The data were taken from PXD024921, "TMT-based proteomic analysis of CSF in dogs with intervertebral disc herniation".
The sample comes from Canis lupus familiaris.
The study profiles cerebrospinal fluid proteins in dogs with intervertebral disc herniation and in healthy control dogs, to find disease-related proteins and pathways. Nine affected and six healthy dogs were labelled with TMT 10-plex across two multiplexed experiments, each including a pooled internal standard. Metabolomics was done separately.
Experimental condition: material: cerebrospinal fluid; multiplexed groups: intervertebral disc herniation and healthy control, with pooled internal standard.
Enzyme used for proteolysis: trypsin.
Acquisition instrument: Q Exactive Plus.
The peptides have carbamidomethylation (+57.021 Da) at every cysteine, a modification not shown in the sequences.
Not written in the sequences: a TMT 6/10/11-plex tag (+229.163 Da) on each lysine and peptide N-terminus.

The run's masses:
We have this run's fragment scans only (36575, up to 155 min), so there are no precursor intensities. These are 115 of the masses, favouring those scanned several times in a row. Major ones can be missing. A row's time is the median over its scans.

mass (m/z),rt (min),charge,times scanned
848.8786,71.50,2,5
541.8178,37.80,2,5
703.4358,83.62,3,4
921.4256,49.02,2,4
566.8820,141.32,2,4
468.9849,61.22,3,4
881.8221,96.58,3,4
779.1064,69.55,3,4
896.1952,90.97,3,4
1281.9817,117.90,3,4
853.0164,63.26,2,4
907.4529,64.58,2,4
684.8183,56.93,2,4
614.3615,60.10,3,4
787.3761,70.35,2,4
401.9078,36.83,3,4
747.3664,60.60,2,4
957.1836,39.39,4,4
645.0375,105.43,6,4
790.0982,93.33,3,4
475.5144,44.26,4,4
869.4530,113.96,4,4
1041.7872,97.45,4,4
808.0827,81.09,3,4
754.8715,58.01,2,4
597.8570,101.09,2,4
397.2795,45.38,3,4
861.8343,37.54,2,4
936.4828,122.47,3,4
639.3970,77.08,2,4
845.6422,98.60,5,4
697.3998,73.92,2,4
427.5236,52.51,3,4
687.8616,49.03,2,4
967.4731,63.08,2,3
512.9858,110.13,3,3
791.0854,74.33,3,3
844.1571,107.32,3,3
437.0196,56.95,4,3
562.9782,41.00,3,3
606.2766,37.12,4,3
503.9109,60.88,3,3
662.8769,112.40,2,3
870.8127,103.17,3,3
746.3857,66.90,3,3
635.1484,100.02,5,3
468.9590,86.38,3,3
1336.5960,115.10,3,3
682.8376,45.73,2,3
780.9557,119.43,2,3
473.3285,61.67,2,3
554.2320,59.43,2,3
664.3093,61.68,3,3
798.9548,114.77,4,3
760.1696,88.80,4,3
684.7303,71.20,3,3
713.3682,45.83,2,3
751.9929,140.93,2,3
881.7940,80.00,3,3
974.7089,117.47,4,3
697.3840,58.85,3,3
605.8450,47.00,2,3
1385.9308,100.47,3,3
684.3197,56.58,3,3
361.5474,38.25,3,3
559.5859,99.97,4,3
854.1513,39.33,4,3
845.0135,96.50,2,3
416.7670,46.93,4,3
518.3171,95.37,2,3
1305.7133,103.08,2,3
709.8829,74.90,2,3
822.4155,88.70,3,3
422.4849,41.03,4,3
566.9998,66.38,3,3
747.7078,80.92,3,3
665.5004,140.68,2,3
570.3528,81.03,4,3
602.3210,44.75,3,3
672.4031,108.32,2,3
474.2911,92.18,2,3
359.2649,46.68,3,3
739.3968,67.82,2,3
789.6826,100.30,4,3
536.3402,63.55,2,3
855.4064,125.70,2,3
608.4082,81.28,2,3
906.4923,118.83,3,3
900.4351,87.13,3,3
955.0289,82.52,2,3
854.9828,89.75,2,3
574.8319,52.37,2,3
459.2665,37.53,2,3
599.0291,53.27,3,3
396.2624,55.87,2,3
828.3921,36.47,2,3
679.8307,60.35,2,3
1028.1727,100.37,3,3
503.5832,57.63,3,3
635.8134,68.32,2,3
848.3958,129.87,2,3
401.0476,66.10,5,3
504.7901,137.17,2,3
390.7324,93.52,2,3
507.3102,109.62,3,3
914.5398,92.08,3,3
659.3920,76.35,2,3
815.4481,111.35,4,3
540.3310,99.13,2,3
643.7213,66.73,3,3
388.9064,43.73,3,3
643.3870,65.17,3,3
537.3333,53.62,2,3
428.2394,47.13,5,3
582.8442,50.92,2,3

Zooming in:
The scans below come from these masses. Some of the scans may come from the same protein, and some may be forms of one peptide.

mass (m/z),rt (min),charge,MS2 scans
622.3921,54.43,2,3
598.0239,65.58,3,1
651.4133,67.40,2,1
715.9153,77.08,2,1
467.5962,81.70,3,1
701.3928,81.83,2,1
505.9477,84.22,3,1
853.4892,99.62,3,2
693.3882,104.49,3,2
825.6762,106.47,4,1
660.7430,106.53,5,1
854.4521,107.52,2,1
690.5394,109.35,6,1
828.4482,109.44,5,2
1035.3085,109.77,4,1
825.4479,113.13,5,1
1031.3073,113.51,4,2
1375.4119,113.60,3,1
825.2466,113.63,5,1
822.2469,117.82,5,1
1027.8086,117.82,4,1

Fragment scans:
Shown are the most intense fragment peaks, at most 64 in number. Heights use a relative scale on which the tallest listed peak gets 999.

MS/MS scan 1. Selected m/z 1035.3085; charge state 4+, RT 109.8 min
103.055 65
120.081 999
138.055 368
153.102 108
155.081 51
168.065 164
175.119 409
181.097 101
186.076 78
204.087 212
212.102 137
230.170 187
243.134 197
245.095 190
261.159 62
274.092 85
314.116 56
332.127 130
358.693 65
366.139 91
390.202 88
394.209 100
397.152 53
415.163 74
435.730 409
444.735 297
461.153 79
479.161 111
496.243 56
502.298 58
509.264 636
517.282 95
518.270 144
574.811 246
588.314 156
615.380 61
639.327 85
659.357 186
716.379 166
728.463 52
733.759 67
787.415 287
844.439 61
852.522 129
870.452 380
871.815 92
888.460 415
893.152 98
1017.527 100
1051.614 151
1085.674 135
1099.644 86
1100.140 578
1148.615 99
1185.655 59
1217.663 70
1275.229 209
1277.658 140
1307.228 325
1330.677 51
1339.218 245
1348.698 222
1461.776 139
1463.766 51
Fragment matches:
ion	m/z
y1	175.119
y4	502.298
y5	615.380
y6	728.463
y9	1085.674
y12^2	852.522
y16^2	1051.614
y17^2	1100.140
y17^3	733.759
y21^2	1339.218
y21^3	893.152
b3	517.282
b4	588.314
b5	659.357
b6	716.379
b7	787.415
b8	888.460
b10	1148.615
b11	1277.658
b12	1348.698
b13	1461.776
y21-64^2	1307.228
b8-18	870.452
b9-18	1017.527
b12-18	1330.677
internal LE	243.134
internal PM(ox)	245.095
internal FL	261.159
internal PM(ox)S-18	314.116
internal PM(ox)S	332.127
internal FLE	390.202
internal PM(ox)SM(ox)	479.161
internal PPSVD	496.243
imm(F)	120.081
cleaved tag	230.170
Top hit: GTEAAGATFLEAIPM(ox)SM(ox)PPSVDFNKPFLIIIVDR, probability 0.98

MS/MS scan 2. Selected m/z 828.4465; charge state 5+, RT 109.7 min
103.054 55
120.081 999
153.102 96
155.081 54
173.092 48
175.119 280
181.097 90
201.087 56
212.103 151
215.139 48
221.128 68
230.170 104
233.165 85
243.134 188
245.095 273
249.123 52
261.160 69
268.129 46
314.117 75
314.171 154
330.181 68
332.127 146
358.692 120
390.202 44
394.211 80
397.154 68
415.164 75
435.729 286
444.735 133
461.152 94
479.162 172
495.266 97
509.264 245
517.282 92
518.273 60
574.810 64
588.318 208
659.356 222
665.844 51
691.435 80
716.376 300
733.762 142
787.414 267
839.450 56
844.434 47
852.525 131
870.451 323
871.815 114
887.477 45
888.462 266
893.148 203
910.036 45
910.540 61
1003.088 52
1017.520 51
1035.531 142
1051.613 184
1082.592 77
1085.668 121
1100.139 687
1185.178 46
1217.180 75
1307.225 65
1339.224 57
The same neutral mass as scan 1, at another charge and at about the same time. Recurring here: that scan's y1, y9, y12^2, y16^2, y17^2, y17^3, y21^2 and y21^3.
Fragment matches:
ion	m/z
y1	175.119
y9	1085.668
y12^2	852.525
y13^2	910.036
y15^2	1003.088
y16^2	1051.613
y17^2	1100.139
y17^3	733.762
y19^2	1217.180
y21^2	1339.224
y21^3	893.148
b3	517.282
b4	588.318
b5	659.356
b6	716.376
b7	787.414
b8	888.462
b9	1035.531
y19-64^2	1185.178
y21-64^2	1307.225
b8-18	870.451
b9-18	1017.520
internal AT-18	155.081
internal AT	173.092
internal EA	201.087
internal LE-28	215.139
internal TF-28	221.128
internal FL-28	233.165
internal LE	243.134
internal PM(ox)	245.095
internal TF	249.123
internal FL	261.160
internal PM(ox)S-18	314.117
internal LEA	314.171
internal PM(ox)S	332.127
internal FLE	390.202
internal PM(ox)SM(ox)	479.162
imm(F)	120.081
cleaved tag	230.170
y13^2 iso1	910.540
Top hit: GTEAAGATFLEAIPM(ox)SM(ox)PPSVDFNKPFLIIIVDR, probability 0.90

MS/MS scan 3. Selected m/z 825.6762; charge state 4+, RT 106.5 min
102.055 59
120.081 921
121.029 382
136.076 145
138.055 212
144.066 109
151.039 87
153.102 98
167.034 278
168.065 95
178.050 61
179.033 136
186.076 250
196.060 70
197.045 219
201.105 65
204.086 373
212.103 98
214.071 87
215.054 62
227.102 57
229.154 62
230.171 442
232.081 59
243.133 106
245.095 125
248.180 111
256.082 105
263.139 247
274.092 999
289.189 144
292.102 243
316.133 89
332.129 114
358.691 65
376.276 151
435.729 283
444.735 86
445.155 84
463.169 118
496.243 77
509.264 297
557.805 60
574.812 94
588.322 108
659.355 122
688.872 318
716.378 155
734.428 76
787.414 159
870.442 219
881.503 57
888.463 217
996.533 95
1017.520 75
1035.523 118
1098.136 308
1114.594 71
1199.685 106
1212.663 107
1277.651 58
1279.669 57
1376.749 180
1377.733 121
Fragment matches:
ion	m/z
y2	263.139
y4	734.428
y5	881.503
y6	996.533
y9	1279.669
y10	1376.749
y10^2	688.872
b4	588.322
b5	659.355
b6	716.378
b7	787.414
b8	888.463
b9	1035.523
b11	1277.651
b8-18	870.442
b9-18	1017.520
internal PMS	316.133
internal SM(ox)P	332.129
internal PMSM(ox)	463.169
internal PPSVD	496.243
imm(E)	102.055
imm(F)	120.081
cleaved tag	230.171
Top hit: GTEAAGATFLEAIPMSM(ox)PPSVDFNKPF, probability 0.50 / GTEAAGATFLEAIPM(ox)SMPPSVDFNKPF, probability 0.45 / GTEAAGATFLEAIP(ox)MSMPPSVDFNKPF, probability 0.05
The peaks do not settle the modification site.

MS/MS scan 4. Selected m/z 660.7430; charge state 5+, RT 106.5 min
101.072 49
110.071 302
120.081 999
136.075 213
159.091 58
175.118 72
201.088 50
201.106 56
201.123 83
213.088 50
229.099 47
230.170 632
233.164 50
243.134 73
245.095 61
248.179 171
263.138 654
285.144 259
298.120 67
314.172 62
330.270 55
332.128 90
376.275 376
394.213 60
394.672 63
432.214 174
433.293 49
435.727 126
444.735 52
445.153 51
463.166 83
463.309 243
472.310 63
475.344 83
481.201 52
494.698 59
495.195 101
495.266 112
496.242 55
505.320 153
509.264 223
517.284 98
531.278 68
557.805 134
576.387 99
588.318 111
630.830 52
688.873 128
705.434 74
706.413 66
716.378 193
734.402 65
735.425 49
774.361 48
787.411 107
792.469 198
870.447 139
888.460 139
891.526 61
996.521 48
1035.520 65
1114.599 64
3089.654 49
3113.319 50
Relative to scan 2, this peptide measures about 838.52 Da lighter. Recurring here: scan 2's b3, b4, b6, b7, b8 and b9.
Fragment matches:
ion	m/z
y2	263.138
y6	996.521
y10^2	688.873
b3	517.284
b4	588.318
b6	716.378
b7	787.411
b8	888.460
b9	1035.520
b8-18	870.447
internal LEA	314.172
internal SM(ox)P	332.128
internal PMSM(ox)	463.166
internal PPSVD	496.242
internal DFNK	734.402
imm(F)	120.081
cleaved tag	230.170
Top hit: GTEAAGATFLEAIPMSM(ox)PPSVDFNKPF, probability 0.50 / GTEAAGATFLEAIPM(ox)SMPPSVDFNKPF, probability 0.30
The peaks do not settle the modification site.

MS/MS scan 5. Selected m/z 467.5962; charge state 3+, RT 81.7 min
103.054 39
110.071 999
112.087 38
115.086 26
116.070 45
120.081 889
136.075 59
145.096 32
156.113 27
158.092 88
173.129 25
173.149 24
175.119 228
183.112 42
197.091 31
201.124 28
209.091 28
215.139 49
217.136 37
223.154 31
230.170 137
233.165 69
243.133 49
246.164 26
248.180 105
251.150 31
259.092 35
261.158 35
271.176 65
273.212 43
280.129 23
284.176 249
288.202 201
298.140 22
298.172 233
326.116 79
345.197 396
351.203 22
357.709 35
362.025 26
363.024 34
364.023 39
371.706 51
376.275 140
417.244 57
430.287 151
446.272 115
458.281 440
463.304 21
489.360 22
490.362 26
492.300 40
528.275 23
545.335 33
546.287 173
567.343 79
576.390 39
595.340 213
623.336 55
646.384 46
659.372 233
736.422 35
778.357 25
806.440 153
Fragment matches:
ion	m/z
y1	175.119
y2	288.202
y3	417.244
y4	546.287
y5	659.372
y6	806.440
b1	345.197
b2	458.281
b3	595.340
b3^2	298.172
b4^2	371.706
y1-17	158.092
y2-17	271.176
y4-18	528.275
a2	430.287
a3	567.343
internal LE-28	215.139
internal LH-28	223.154
internal FL-28	233.165
internal LE	243.133
internal LH	251.150
internal EE	259.092
internal FL	261.158
imm(H)	110.071
imm(R-17)	112.087
imm(F)	120.081
cleaved tag	230.170
Top hit: DLHFLEELR, probability 0.99

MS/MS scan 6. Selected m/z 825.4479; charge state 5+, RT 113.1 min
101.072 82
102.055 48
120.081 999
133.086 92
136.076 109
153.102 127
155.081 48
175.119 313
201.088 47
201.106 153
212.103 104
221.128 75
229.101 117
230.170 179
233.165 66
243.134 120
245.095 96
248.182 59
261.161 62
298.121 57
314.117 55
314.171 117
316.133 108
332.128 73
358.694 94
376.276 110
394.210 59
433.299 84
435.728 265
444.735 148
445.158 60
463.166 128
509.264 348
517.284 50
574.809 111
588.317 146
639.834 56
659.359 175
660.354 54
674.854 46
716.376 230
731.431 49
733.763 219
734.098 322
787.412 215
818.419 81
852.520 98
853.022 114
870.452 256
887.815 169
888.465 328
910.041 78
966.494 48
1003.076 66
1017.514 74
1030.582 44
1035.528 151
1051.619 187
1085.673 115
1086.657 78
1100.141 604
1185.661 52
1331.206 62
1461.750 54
Fragment matches:
ion	m/z
y1	175.119
y9	1085.673
y12^2	852.520
y13^2	910.041
y15^2	1003.076
y16^2	1051.619
y17^2	1100.141
y17^3	733.763
y21^2	1331.206
y21^3	887.815
b3	517.284
b4	588.317
b5	659.359
b6	716.376
b7	787.412
b8	888.465
b9	1035.528
b13	1461.750
b8-18	870.452
b9-18	1017.514
internal EA	201.088
internal PM-28	201.106
internal PM	229.101
internal FL-28	233.165
internal LE	243.134
internal M(ox)P	245.095
internal FL	261.161
internal PMS-18	298.121
internal SM(ox)P-18	314.117
internal LEA	314.171
internal PMS	316.133
internal SM(ox)P	332.128
internal PMSM(ox)	463.166
imm(E)	102.055
imm(F)	120.081
cleaved tag	230.170
y17^3 iso1	734.098
y12^2 iso1	853.022
Top hit: GTEAAGATFLEAIPMSM(ox)PPSVDFNKPFLIIIVDR picked at isotope +1, probability 0.45 / GTEAAGATFLEAIPM(ox)SMPPSVDFNKPFLIIIVDR picked at isotope +1, probability 0.40 / GTEAAGATFLEAIP(ox)MSMPPSVDFNKPFLIIIVDR picked at isotope +1, probability 0.05
The peaks do not settle the modification site.

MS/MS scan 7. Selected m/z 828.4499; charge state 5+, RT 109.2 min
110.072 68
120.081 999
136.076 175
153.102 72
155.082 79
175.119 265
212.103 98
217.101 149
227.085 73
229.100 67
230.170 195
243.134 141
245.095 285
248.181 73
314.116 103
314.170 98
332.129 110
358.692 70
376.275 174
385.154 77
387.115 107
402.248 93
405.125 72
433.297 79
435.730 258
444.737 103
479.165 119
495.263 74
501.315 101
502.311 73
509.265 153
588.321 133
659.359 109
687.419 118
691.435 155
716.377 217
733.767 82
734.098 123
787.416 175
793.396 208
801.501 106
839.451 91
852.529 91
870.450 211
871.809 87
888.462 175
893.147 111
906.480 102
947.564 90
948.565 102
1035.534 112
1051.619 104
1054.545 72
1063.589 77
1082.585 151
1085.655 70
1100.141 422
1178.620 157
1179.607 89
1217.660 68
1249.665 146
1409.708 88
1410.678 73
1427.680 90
Same neutral mass as scan 1, at another charge. The peaks in common include scan 1's b8, y1, y9, y12^2, y16^2, y17^2, y17^3 and y21^3.
Fragment matches:
ion	m/z
y1	175.119
y9	1085.655
y12^2	852.529
y16^2	1051.619
y17^2	1100.141
y17^3	733.767
y21^3	893.147
b4	588.321
b5	659.359
b6	716.377
b7	787.416
b8	888.462
b9	1035.534
b8-18	870.450
internal PM(ox)S-18	314.116
internal LEA	314.170
internal PM(ox)S	332.129
internal PM(ox)SM(ox)	479.165
imm(F)	120.081
cleaved tag	230.170
y17^3 iso1	734.098
Top hit: GTEAAGATFLEAIPM(ox)SM(ox)PPSVDFNKPFLIIIVDR, probability 0.90

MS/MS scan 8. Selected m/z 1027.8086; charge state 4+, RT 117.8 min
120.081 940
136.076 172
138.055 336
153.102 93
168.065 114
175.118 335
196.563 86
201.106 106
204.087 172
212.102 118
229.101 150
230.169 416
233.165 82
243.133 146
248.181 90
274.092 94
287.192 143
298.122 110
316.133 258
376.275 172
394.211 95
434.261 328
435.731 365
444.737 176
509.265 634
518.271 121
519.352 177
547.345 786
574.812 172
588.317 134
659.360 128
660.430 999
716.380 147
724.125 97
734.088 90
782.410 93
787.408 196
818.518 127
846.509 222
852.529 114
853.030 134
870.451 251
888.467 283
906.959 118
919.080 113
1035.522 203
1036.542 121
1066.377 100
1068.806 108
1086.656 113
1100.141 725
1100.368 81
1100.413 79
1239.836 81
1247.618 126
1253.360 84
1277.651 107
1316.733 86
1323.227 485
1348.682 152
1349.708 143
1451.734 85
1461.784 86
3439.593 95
Fragment matches:
ion	m/z
y1	175.118
y12^2	852.529
y17^2	1100.141
y21^2	1323.227
b1	287.192
b4	588.317
b5	659.360
b6	716.380
b7	787.408
b8	888.467
b9	1035.522
b11	1277.651
b12	1348.682
b13	1461.784
b8-18	870.451
internal PMS-18	298.122
internal PMS	316.133
imm(F)	120.081
cleaved tag	230.169
y12^2 iso1	853.030
Top hit: GTEAAGATFLEAIPMSMPPSVDFNKPFLIIIVDR picked at isotope +2, probability 0.90

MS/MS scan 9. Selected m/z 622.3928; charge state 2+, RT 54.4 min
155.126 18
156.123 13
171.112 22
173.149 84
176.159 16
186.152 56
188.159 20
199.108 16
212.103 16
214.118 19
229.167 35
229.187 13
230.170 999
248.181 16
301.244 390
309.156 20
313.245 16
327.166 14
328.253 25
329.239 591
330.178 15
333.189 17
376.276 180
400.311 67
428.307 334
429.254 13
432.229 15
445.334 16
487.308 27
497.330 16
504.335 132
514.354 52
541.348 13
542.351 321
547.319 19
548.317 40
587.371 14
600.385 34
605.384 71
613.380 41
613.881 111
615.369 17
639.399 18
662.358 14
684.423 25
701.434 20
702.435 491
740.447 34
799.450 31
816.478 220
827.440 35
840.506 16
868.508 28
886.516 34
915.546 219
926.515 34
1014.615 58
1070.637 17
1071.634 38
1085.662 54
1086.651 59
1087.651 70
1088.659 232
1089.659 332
Fragment matches:
ion	m/z
y1	376.276
y2	504.335
y3	605.384
y4	702.435
y5	816.478
y6	915.546
b1	329.239
b2	428.307
b3	542.351
b4	639.399
b5	740.447
b6	868.508
y2-17	487.308
y3-18	587.371
y4-18	684.423
y5-17	799.450
a1	301.244
a2	400.311
a3	514.354
p-17^2	613.881
internal PT-28	171.112
internal PT	199.108
internal NP	212.103
internal VN	214.118
internal PTQ-18	309.156
internal PTQ	327.166
cleaved tag	230.170
Top hit: VVNPTQK, probability 0.99

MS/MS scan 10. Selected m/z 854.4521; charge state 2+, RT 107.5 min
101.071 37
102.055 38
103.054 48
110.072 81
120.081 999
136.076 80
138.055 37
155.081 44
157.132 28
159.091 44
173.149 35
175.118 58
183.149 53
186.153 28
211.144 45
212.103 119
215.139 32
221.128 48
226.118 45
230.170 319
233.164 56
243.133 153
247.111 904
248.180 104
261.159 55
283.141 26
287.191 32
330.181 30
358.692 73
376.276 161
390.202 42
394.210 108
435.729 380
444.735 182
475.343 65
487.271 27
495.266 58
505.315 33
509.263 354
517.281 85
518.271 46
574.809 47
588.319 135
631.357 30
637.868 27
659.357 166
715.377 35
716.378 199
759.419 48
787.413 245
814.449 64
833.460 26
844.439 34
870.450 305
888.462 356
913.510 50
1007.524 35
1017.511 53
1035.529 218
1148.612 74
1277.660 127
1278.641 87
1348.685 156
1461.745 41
Against scan 2, this peptide measures about 2430.31 Da lighter. The peaks in common include that scan's b3, b4, b5, b6, b7, b8 and b9.
Fragment matches:
ion	m/z
y2	247.111
b1	287.191
b3	517.281
b4	588.319
b5	659.357
b6	716.378
b7	787.413
b8	888.462
b9	1035.529
b10	1148.612
b11	1277.660
b12	1348.685
b8-18	870.450
b9-18	1017.511
a5	631.357
a7	759.419
internal IP-28	183.149
internal IP	211.144
internal LE-28	215.139
internal FL-28	233.164
internal LE	243.133
internal FL	261.159
internal FLE	390.202
imm(E)	102.055
imm(F)	120.081
cleaved tag	230.170
Top hit: GTEAAGATFLEAIPM, probability 0.90

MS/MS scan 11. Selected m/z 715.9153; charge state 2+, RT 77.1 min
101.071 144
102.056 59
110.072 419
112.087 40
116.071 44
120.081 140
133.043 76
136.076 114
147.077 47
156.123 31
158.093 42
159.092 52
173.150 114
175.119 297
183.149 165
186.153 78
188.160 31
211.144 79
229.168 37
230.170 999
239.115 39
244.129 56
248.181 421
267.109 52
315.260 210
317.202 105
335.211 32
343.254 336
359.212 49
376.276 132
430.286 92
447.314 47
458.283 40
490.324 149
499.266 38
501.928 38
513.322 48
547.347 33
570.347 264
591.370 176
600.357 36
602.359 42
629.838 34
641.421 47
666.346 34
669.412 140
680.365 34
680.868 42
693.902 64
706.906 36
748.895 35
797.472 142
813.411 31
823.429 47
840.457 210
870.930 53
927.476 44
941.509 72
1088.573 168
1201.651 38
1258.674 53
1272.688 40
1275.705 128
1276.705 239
Fragment matches:
ion	m/z
y1	175.119
y8	840.457
y9	941.509
y10	1088.573
b1	343.254
b2	490.324
b3	591.370
y1-17	158.093
y8-17	823.429
a1	315.260
p-18^2	706.906
imm(E)	102.056
imm(R-17)	112.087
imm(F)	120.081
cleaved tag	230.170
Top hit: IFTPPATGLER, probability 0.60

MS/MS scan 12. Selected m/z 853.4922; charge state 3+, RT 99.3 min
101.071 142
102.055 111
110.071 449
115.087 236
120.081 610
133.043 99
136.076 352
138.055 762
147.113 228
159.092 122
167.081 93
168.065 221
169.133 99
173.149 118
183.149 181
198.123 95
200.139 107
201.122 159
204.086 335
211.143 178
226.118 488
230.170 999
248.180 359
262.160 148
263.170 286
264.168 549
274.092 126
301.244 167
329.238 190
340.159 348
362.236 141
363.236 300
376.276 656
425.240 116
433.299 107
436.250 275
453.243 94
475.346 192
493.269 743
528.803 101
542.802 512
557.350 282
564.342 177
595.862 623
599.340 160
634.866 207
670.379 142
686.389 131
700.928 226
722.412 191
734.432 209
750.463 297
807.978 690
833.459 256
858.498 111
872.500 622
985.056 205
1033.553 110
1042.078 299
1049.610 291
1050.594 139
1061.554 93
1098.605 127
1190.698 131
Fragment matches:
ion	m/z
y1	376.276
y3	564.342
y8	1049.610
b4	734.432
b5^2	436.250
b6^2	493.269
b7^2	542.802
b8^2	599.340
b9^2	634.866
b10^2	670.379
internal APG	226.118
imm(H)	110.071
imm(F)	120.081
imm(Y)	136.076
cleaved tag	230.170
Top hit: LYLDHNVIAAVAPGAFLGMK, probability 0.75

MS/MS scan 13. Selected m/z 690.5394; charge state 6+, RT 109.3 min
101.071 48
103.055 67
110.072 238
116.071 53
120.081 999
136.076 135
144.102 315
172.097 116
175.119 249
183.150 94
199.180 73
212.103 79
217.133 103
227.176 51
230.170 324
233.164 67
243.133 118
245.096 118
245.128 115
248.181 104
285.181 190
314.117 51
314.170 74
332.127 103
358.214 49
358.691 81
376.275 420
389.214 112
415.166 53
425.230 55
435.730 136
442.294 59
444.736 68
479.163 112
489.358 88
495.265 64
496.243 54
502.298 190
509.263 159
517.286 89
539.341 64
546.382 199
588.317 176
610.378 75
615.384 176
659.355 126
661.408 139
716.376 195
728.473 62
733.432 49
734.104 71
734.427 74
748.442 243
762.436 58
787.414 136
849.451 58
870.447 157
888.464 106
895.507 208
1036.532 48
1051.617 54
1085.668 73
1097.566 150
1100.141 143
The same neutral mass as scan 2, in a different charge state and at about the same time. Recurring here: that scan's b5, b6, b7, b8, y1, y9, y16^2 and y17^2.
Fragment matches:
ion	m/z
y1	175.119
y3	389.214
y4	502.298
y5	615.384
y6	728.473
y9	1085.668
y16^2	1051.617
y17^2	1100.141
b3	517.286
b4	588.317
b5	659.355
b6	716.376
b7	787.414
b8	888.464
b8-18	870.447
internal PM(ox)S-18	314.117
internal LEA	314.170
internal PM(ox)S	332.127
internal PFL	358.214
internal PM(ox)SM(ox)	479.163
internal PPSVD	496.243
imm(F)	120.081
cleaved tag	230.170
Top hit: GTEAAGATFLEAIPM(ox)SM(ox)PPSVDFNKPFLIIIVDR, probability 0.90

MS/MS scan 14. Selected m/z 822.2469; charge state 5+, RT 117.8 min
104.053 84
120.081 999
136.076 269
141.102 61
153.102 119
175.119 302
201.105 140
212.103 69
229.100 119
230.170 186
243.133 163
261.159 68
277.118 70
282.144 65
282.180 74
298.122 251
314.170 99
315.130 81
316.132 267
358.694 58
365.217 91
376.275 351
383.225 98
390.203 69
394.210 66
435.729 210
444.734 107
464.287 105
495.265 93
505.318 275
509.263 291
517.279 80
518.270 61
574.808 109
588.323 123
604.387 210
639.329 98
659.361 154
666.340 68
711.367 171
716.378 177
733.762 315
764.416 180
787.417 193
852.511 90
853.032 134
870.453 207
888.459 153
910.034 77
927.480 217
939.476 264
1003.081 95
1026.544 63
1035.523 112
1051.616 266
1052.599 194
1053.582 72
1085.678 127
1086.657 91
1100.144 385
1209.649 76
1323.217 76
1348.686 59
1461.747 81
Fragment matches:
ion	m/z
y1	175.119
y9	1085.678
y12^2	852.511
y13^2	910.034
y15^2	1003.081
y16^2	1051.616
y17^2	1100.144
y17^3	733.762
y21^2	1323.217
b3	517.279
b4	588.323
b5	659.361
b6	716.378
b7	787.417
b8	888.459
b9	1035.523
b12	1348.686
b8-18	870.453
internal PM-28	201.105
internal PM	229.100
internal LE	243.133
internal FL	261.159
internal PPS	282.144
internal AIP	282.180
internal PMS-18	298.122
internal LEA	314.170
internal PMS	316.132
internal FLE	390.203
imm(M)	104.053
imm(F)	120.081
cleaved tag	230.170
Top hit: GTEAAGATFLEAIPMSMPPSVDFNKPFLIIIVDR picked at isotope +1, probability 0.90

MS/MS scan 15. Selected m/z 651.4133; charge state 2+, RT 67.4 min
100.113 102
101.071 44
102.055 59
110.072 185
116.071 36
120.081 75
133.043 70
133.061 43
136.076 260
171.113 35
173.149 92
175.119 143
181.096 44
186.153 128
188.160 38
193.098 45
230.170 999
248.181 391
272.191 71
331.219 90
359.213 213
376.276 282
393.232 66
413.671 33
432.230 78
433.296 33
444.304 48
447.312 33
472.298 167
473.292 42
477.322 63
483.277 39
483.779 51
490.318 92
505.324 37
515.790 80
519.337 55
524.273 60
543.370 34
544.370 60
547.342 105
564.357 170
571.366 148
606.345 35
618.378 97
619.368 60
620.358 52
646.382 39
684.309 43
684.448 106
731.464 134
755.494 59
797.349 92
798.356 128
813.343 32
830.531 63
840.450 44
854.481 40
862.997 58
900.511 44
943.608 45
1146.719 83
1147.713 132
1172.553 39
Fragment matches:
ion	m/z
y1	376.276
y2	490.318
y3	547.342
y4	618.378
y5	731.464
y6	830.531
y7	943.608
b1	359.213
b2	472.298
b3	571.366
b4	684.448
b5	755.494
y2-17	473.292
a1	331.219
a2	444.304
a3	543.370
imm(E)	102.055
cleaved tag	230.170
Top hit: ELVLAGNK, probability 0.99

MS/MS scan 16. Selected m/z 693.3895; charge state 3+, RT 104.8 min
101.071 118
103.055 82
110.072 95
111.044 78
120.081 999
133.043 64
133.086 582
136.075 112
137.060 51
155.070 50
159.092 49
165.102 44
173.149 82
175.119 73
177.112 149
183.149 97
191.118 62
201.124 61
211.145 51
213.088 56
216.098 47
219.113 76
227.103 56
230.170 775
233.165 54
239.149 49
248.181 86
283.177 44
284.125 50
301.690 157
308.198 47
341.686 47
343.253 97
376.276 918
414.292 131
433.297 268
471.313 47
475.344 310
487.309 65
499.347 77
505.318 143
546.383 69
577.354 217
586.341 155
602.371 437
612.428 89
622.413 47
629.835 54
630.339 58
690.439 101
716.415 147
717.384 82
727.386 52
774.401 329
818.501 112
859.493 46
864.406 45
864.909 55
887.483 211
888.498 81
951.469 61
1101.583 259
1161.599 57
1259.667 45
Fragment matches:
ion	m/z
y1	376.276
y2	505.318
y3	602.371
y3^2	301.690
y4	716.415
b1	343.253
b2	471.313
b3	586.341
b4	717.384
b5	774.401
b6	887.483
b8	1101.583
y2-18	487.309
a6	859.493
internal PE	227.103
imm(Q)	101.071
imm(F)	120.081
cleaved tag	230.170
Top hit: LQDMGLVDLFNPEK picked at isotope +1, probability 0.90

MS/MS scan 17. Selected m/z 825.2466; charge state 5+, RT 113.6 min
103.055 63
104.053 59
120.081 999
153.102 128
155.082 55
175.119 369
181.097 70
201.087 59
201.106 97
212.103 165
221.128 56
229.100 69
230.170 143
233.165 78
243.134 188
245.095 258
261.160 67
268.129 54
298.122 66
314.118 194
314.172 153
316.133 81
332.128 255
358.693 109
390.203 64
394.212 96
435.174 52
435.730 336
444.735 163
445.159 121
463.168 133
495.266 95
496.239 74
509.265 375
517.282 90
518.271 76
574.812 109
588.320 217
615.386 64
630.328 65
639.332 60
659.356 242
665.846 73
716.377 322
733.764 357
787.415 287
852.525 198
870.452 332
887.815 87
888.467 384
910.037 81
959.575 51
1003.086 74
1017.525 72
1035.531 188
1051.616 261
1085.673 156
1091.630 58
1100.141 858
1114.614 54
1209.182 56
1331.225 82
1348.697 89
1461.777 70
Relative to scan 13, this peptide measures about 16.00 Da lighter. Recurring here: scan 13's b6, b7, b8, y1, y5, y9, y16^2 and y17^2.
Fragment matches:
ion	m/z
y1	175.119
y5	615.386
y9	1085.673
y12^2	852.525
y13^2	910.037
y14^2	959.575
y15^2	1003.086
y16^2	1051.616
y17^2	1100.141
y17^3	733.764
y19^2	1209.182
y21^2	1331.225
y21^3	887.815
b3	517.282
b4	588.320
b5	659.356
b6	716.377
b7	787.415
b8	888.467
b9	1035.531
b12	1348.697
b13	1461.777
y17-17^2	1091.630
b8-18	870.452
b9-18	1017.525
internal EA	201.087
internal MP-28	201.106
internal MP	229.100
internal FL-28	233.165
internal LE	243.134
internal PM(ox)	245.095
internal FL	261.160
internal SMP-18	298.122
internal PM(ox)S-18	314.118
internal LEA	314.172
internal SMP	316.133
internal PM(ox)S	332.128
internal FLE	390.203
internal PM(ox)SM	463.168
internal PPSVD	496.239
imm(M)	104.053
imm(F)	120.081
cleaved tag	230.170
Top hit: GTEAAGATFLEAIPM(ox)SMPPSVDFNKPFLIIIVDR, probability 0.75 / GTEAAGATFLEAIPMSM(ox)PPSVDFNKPFLIIIVDR, probability 0.20
The peaks do not settle the modification site.

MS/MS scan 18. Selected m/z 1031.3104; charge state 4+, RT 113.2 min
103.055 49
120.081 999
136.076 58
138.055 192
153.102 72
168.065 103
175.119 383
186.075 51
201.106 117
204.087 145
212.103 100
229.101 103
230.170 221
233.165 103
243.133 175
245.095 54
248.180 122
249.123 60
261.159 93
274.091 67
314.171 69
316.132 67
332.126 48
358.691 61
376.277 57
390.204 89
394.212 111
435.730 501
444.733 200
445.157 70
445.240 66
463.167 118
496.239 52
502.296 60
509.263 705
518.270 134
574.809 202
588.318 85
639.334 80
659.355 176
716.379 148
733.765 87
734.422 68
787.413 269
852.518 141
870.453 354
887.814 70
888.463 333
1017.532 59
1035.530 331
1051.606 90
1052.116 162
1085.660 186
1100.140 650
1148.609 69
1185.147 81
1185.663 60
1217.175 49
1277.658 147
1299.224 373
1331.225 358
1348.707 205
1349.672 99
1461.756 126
Relative to scan 13, this peptide measures about 15.98 Da lighter. Recurring here: that scan's b6, b7, b8, y1, y4, y9, y16^2 and y17^2.
Fragment matches:
ion	m/z
y1	175.119
y4	502.296
y9	1085.660
y12^2	852.518
y16^2	1051.606
y17^2	1100.140
y17^3	733.765
y19^2	1217.175
y21^2	1331.225
y21^3	887.814
b4	588.318
b5	659.355
b6	716.379
b7	787.413
b8	888.463
b9	1035.530
b10	1148.609
b11	1277.658
b12	1348.707
b13	1461.756
y21-64^2	1299.224
b8-18	870.453
b9-18	1017.532
internal PM-28	201.106
internal PM	229.101
internal FL-28	233.165
internal LE	243.133
internal M(ox)P	245.095
internal TF	249.123
internal FL	261.159
internal LEA	314.171
internal PMS	316.132
internal SM(ox)P	332.126
internal FLE	390.204
internal PMSM(ox)	463.167
internal PPSVD	496.239
imm(F)	120.081
cleaved tag	230.170
y16^2 iso1	1052.116
Top hit: GTEAAGATFLEAIPMSM(ox)PPSVDFNKPFLIIIVDR, probability 0.85 / GTEAAGATFLEAIPM(ox)SMPPSVDFNKPFLIIIVDR, probability 0.15
The peaks do not settle the modification site.

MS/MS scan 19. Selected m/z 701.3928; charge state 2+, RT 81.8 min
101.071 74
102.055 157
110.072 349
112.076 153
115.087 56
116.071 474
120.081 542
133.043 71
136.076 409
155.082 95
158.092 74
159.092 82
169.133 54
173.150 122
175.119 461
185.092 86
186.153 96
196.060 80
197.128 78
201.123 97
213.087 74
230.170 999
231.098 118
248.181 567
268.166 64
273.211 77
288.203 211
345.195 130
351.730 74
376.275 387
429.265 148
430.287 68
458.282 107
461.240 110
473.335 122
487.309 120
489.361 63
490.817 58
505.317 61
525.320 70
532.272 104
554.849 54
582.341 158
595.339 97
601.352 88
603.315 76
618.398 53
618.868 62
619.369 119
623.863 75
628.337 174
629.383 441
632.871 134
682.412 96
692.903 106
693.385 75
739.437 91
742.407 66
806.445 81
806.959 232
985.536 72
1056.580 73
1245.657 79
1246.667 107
Fragment matches:
ion	m/z
y1	175.119
y2	288.203
y6	806.445
y8	1056.580
b1	345.195
b2	458.282
b3	595.339
b4	742.407
y1-17	158.092
a2	430.287
imm(E)	102.055
imm(H)	110.072
imm(F)	120.081
cleaved tag	230.170
Top hit: DLHFLEELR picked at isotope +1, probability 0.99

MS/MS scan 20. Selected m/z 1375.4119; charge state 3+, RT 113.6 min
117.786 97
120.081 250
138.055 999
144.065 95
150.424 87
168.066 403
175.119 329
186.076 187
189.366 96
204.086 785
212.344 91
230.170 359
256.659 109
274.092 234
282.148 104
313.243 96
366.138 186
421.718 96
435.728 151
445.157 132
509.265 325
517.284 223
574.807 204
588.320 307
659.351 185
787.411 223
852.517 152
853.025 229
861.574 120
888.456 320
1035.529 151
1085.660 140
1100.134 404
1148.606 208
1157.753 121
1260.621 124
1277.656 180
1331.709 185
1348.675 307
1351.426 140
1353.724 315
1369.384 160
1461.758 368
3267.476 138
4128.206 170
Fragment matches:
ion	m/z
y1	175.119
y9	1085.660
y12^2	852.517
y17^2	1100.134
b3	517.284
b4	588.320
b5	659.351
b7	787.411
b8	888.456
b9	1035.529
b10	1148.606
b11	1277.656
b12	1348.675
b13	1461.758
imm(F)	120.081
cleaved tag	230.170
y12^2 iso1	853.025
Top hit: GTEAAGATFLEAIPM(ox)SMPPSVDFNKPFLIIIVDR picked at isotope +2, probability 0.45 / GTEAAGATFLEAIPMSM(ox)PPSVDFNKPFLIIIVDR picked at isotope +2, probability 0.40 / GTEAAGATFLEAIP(ox)MSMPPSVDFNKPFLIIIVDR picked at isotope +2, probability 0.05
The peaks do not settle the modification site.

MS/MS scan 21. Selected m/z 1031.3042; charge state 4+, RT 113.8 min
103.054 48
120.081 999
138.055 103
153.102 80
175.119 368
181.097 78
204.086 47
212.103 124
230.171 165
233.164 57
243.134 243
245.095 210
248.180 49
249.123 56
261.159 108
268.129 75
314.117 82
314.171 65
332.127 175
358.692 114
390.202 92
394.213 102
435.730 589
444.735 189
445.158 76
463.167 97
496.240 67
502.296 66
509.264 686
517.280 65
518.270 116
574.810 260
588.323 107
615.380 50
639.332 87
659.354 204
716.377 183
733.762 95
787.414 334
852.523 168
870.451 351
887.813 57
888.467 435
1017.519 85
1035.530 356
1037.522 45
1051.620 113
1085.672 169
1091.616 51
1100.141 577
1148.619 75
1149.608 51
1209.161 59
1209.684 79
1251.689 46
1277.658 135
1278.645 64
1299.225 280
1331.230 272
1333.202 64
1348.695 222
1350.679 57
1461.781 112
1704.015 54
The same precursor as scan 18. A modification may sit on another residue here, which would move the fragments between the two sites. The peaks in common include that scan's y4, y9, y12^2, y16^2, y17^2, y17^3, y21^2 and y21^3.
Fragment matches:
ion	m/z
y1	175.119
y4	502.296
y5	615.380
y9	1085.672
y12^2	852.523
y16^2	1051.620
y17^2	1100.141
y17^3	733.762
y19^2	1209.161
y21^2	1331.230
y21^3	887.813
b3	517.280
b4	588.323
b5	659.354
b6	716.377
b7	787.414
b8	888.467
b9	1035.530
b10	1148.619
b11	1277.658
b12	1348.695
b13	1461.781
y17-17^2	1091.616
y21-64^2	1299.225
b8-18	870.451
b9-18	1017.519
internal FL-28	233.164
internal LE	243.134
internal PM(ox)	245.095
internal TF	249.123
internal FL	261.159
internal PM(ox)S-18	314.117
internal LEA	314.171
internal PM(ox)S	332.127
internal FLE	390.202
internal PM(ox)SM	463.167
internal PPSVD	496.240
imm(F)	120.081
cleaved tag	230.171
Top hit: GTEAAGATFLEAIPM(ox)SMPPSVDFNKPFLIIIVDR, probability 0.55 / GTEAAGATFLEAIPMSM(ox)PPSVDFNKPFLIIIVDR, probability 0.40
The peaks do not settle the modification site.

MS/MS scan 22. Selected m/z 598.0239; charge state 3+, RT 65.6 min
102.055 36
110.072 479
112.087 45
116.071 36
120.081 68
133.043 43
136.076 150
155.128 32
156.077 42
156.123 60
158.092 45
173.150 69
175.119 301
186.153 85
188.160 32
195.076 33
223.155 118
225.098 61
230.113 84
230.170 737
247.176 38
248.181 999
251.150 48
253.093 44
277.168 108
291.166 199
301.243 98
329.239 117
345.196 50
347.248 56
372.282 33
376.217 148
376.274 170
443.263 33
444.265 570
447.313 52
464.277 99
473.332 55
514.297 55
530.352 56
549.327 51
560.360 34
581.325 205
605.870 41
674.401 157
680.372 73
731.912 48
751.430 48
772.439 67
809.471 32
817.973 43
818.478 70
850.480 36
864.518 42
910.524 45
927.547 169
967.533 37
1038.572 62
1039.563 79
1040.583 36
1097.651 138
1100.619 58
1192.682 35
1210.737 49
Fragment matches: none made
Top hit: unknown

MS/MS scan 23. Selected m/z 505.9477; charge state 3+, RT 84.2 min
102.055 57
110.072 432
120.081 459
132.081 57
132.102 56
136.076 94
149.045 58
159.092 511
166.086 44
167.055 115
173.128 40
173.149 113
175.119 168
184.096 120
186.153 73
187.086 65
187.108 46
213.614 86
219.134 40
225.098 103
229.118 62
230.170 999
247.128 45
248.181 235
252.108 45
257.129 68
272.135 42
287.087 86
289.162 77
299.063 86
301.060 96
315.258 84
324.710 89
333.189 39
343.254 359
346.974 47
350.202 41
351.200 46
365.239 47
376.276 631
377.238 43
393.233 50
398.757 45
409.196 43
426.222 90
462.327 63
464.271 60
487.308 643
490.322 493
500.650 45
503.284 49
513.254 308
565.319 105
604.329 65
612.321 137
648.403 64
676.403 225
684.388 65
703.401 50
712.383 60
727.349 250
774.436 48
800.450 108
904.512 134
Fragment matches:
ion	m/z
y1	175.119
y2	289.162
y3	426.222
y3^2	213.614
y4	513.254
y4^2	257.129
y5	612.321
y6	727.349
b1	343.254
b2	490.322
b3	676.403
b5	904.512
y2-17	272.135
y3-17	409.196
a1	315.258
a2	462.327
a3	648.403
internal VS	187.108
internal SH	225.098
internal LD	229.118
internal HN	252.108
imm(H)	110.072
imm(F)	120.081
imm(W)	159.092
cleaved tag	230.170
Top hit: LFWLDVSHNR, probability 0.99

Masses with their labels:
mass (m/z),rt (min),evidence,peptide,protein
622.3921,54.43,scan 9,VVNPTQK,SERPINA1
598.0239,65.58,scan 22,unassigned,-
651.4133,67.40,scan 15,ELVLAGNK,Insulin-like growth factor-binding protein complex acid labile subunit (A0A8C0Q5Q6)
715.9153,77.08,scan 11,IFTPPATGLER (uncertain),"Insulin-like growth factor-binding protein complex acid labile subunit (A0A8C0Q5Q6), if the peptide is right"
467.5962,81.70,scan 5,DLHFLEELR,Insulin-like growth factor-binding protein complex acid labile subunit (A0A8C0Q5Q6)
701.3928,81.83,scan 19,DLHFLEELR picked at isotope +1,Insulin-like growth factor-binding protein complex acid labile subunit (A0A8C0Q5Q6)
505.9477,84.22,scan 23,LFWLDVSHNR,Insulin-like growth factor-binding protein complex acid labile subunit (A0A8C0Q5Q6)
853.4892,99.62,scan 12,LYLDHNVIAAVAPGAFLGMK (uncertain),"Insulin-like growth factor-binding protein complex acid labile subunit (A0A8C0Q5Q6), if the peptide is right"
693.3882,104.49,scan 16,LQDMGLVDLFNPEK picked at isotope +1,Antithrombin-III (A0A8C0M2D1)
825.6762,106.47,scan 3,GTEAAGATFLEAIPMSM(ox)PPSVDFNKPF (site uncertain),SERPINA1
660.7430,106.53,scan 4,GTEAAGATFLEAIPMSM(ox)PPSVDFNKPF (site uncertain),SERPINA1
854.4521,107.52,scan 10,GTEAAGATFLEAIPM,SERPINA1
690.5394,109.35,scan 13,GTEAAGATFLEAIPM(ox)SM(ox)PPSVDFNKPFLIIIVDR,SERPINA1
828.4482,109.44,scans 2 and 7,GTEAAGATFLEAIPM(ox)SM(ox)PPSVDFNKPFLIIIVDR,SERPINA1
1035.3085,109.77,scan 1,GTEAAGATFLEAIPM(ox)SM(ox)PPSVDFNKPFLIIIVDR,SERPINA1
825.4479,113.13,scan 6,GTEAAGATFLEAIPMSM(ox)PPSVDFNKPFLIIIVDR picked at isotope +1 (site uncertain),SERPINA1
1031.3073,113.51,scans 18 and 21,GTEAAGATFLEAIPMSM(ox)PPSVDFNKPFLIIIVDR (site uncertain),SERPINA1
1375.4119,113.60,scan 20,GTEAAGATFLEAIPM(ox)SMPPSVDFNKPFLIIIVDR picked at isotope +2 (site uncertain),SERPINA1
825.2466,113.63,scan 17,GTEAAGATFLEAIPM(ox)SMPPSVDFNKPFLIIIVDR (site uncertain),SERPINA1
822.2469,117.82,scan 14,GTEAAGATFLEAIPMSMPPSVDFNKPFLIIIVDR picked at isotope +1,SERPINA1
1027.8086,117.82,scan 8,GTEAAGATFLEAIPMSMPPSVDFNKPFLIIIVDR picked at isotope +2,SERPINA1

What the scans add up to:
- Scans 1, 2, 3, 4, 6, 7, 8, 9, 10, 13, 14, 17, 18, 20 and 21: 4 peptides of Alpha 1 antitrypsin (SERPINA1, A1ILJ0). These scans cover residues 365-398 and 409-415 of its 415 residues.
- Scans 5, 15, 19 and 23: 3 peptides of Insulin-like growth factor-binding protein complex acid labile subunit (A0A8C0Q5Q6). These scans cover residues 274-281, 388-396 and 560-569 of its 681 residues. Scans 11 and 12 may belong here too.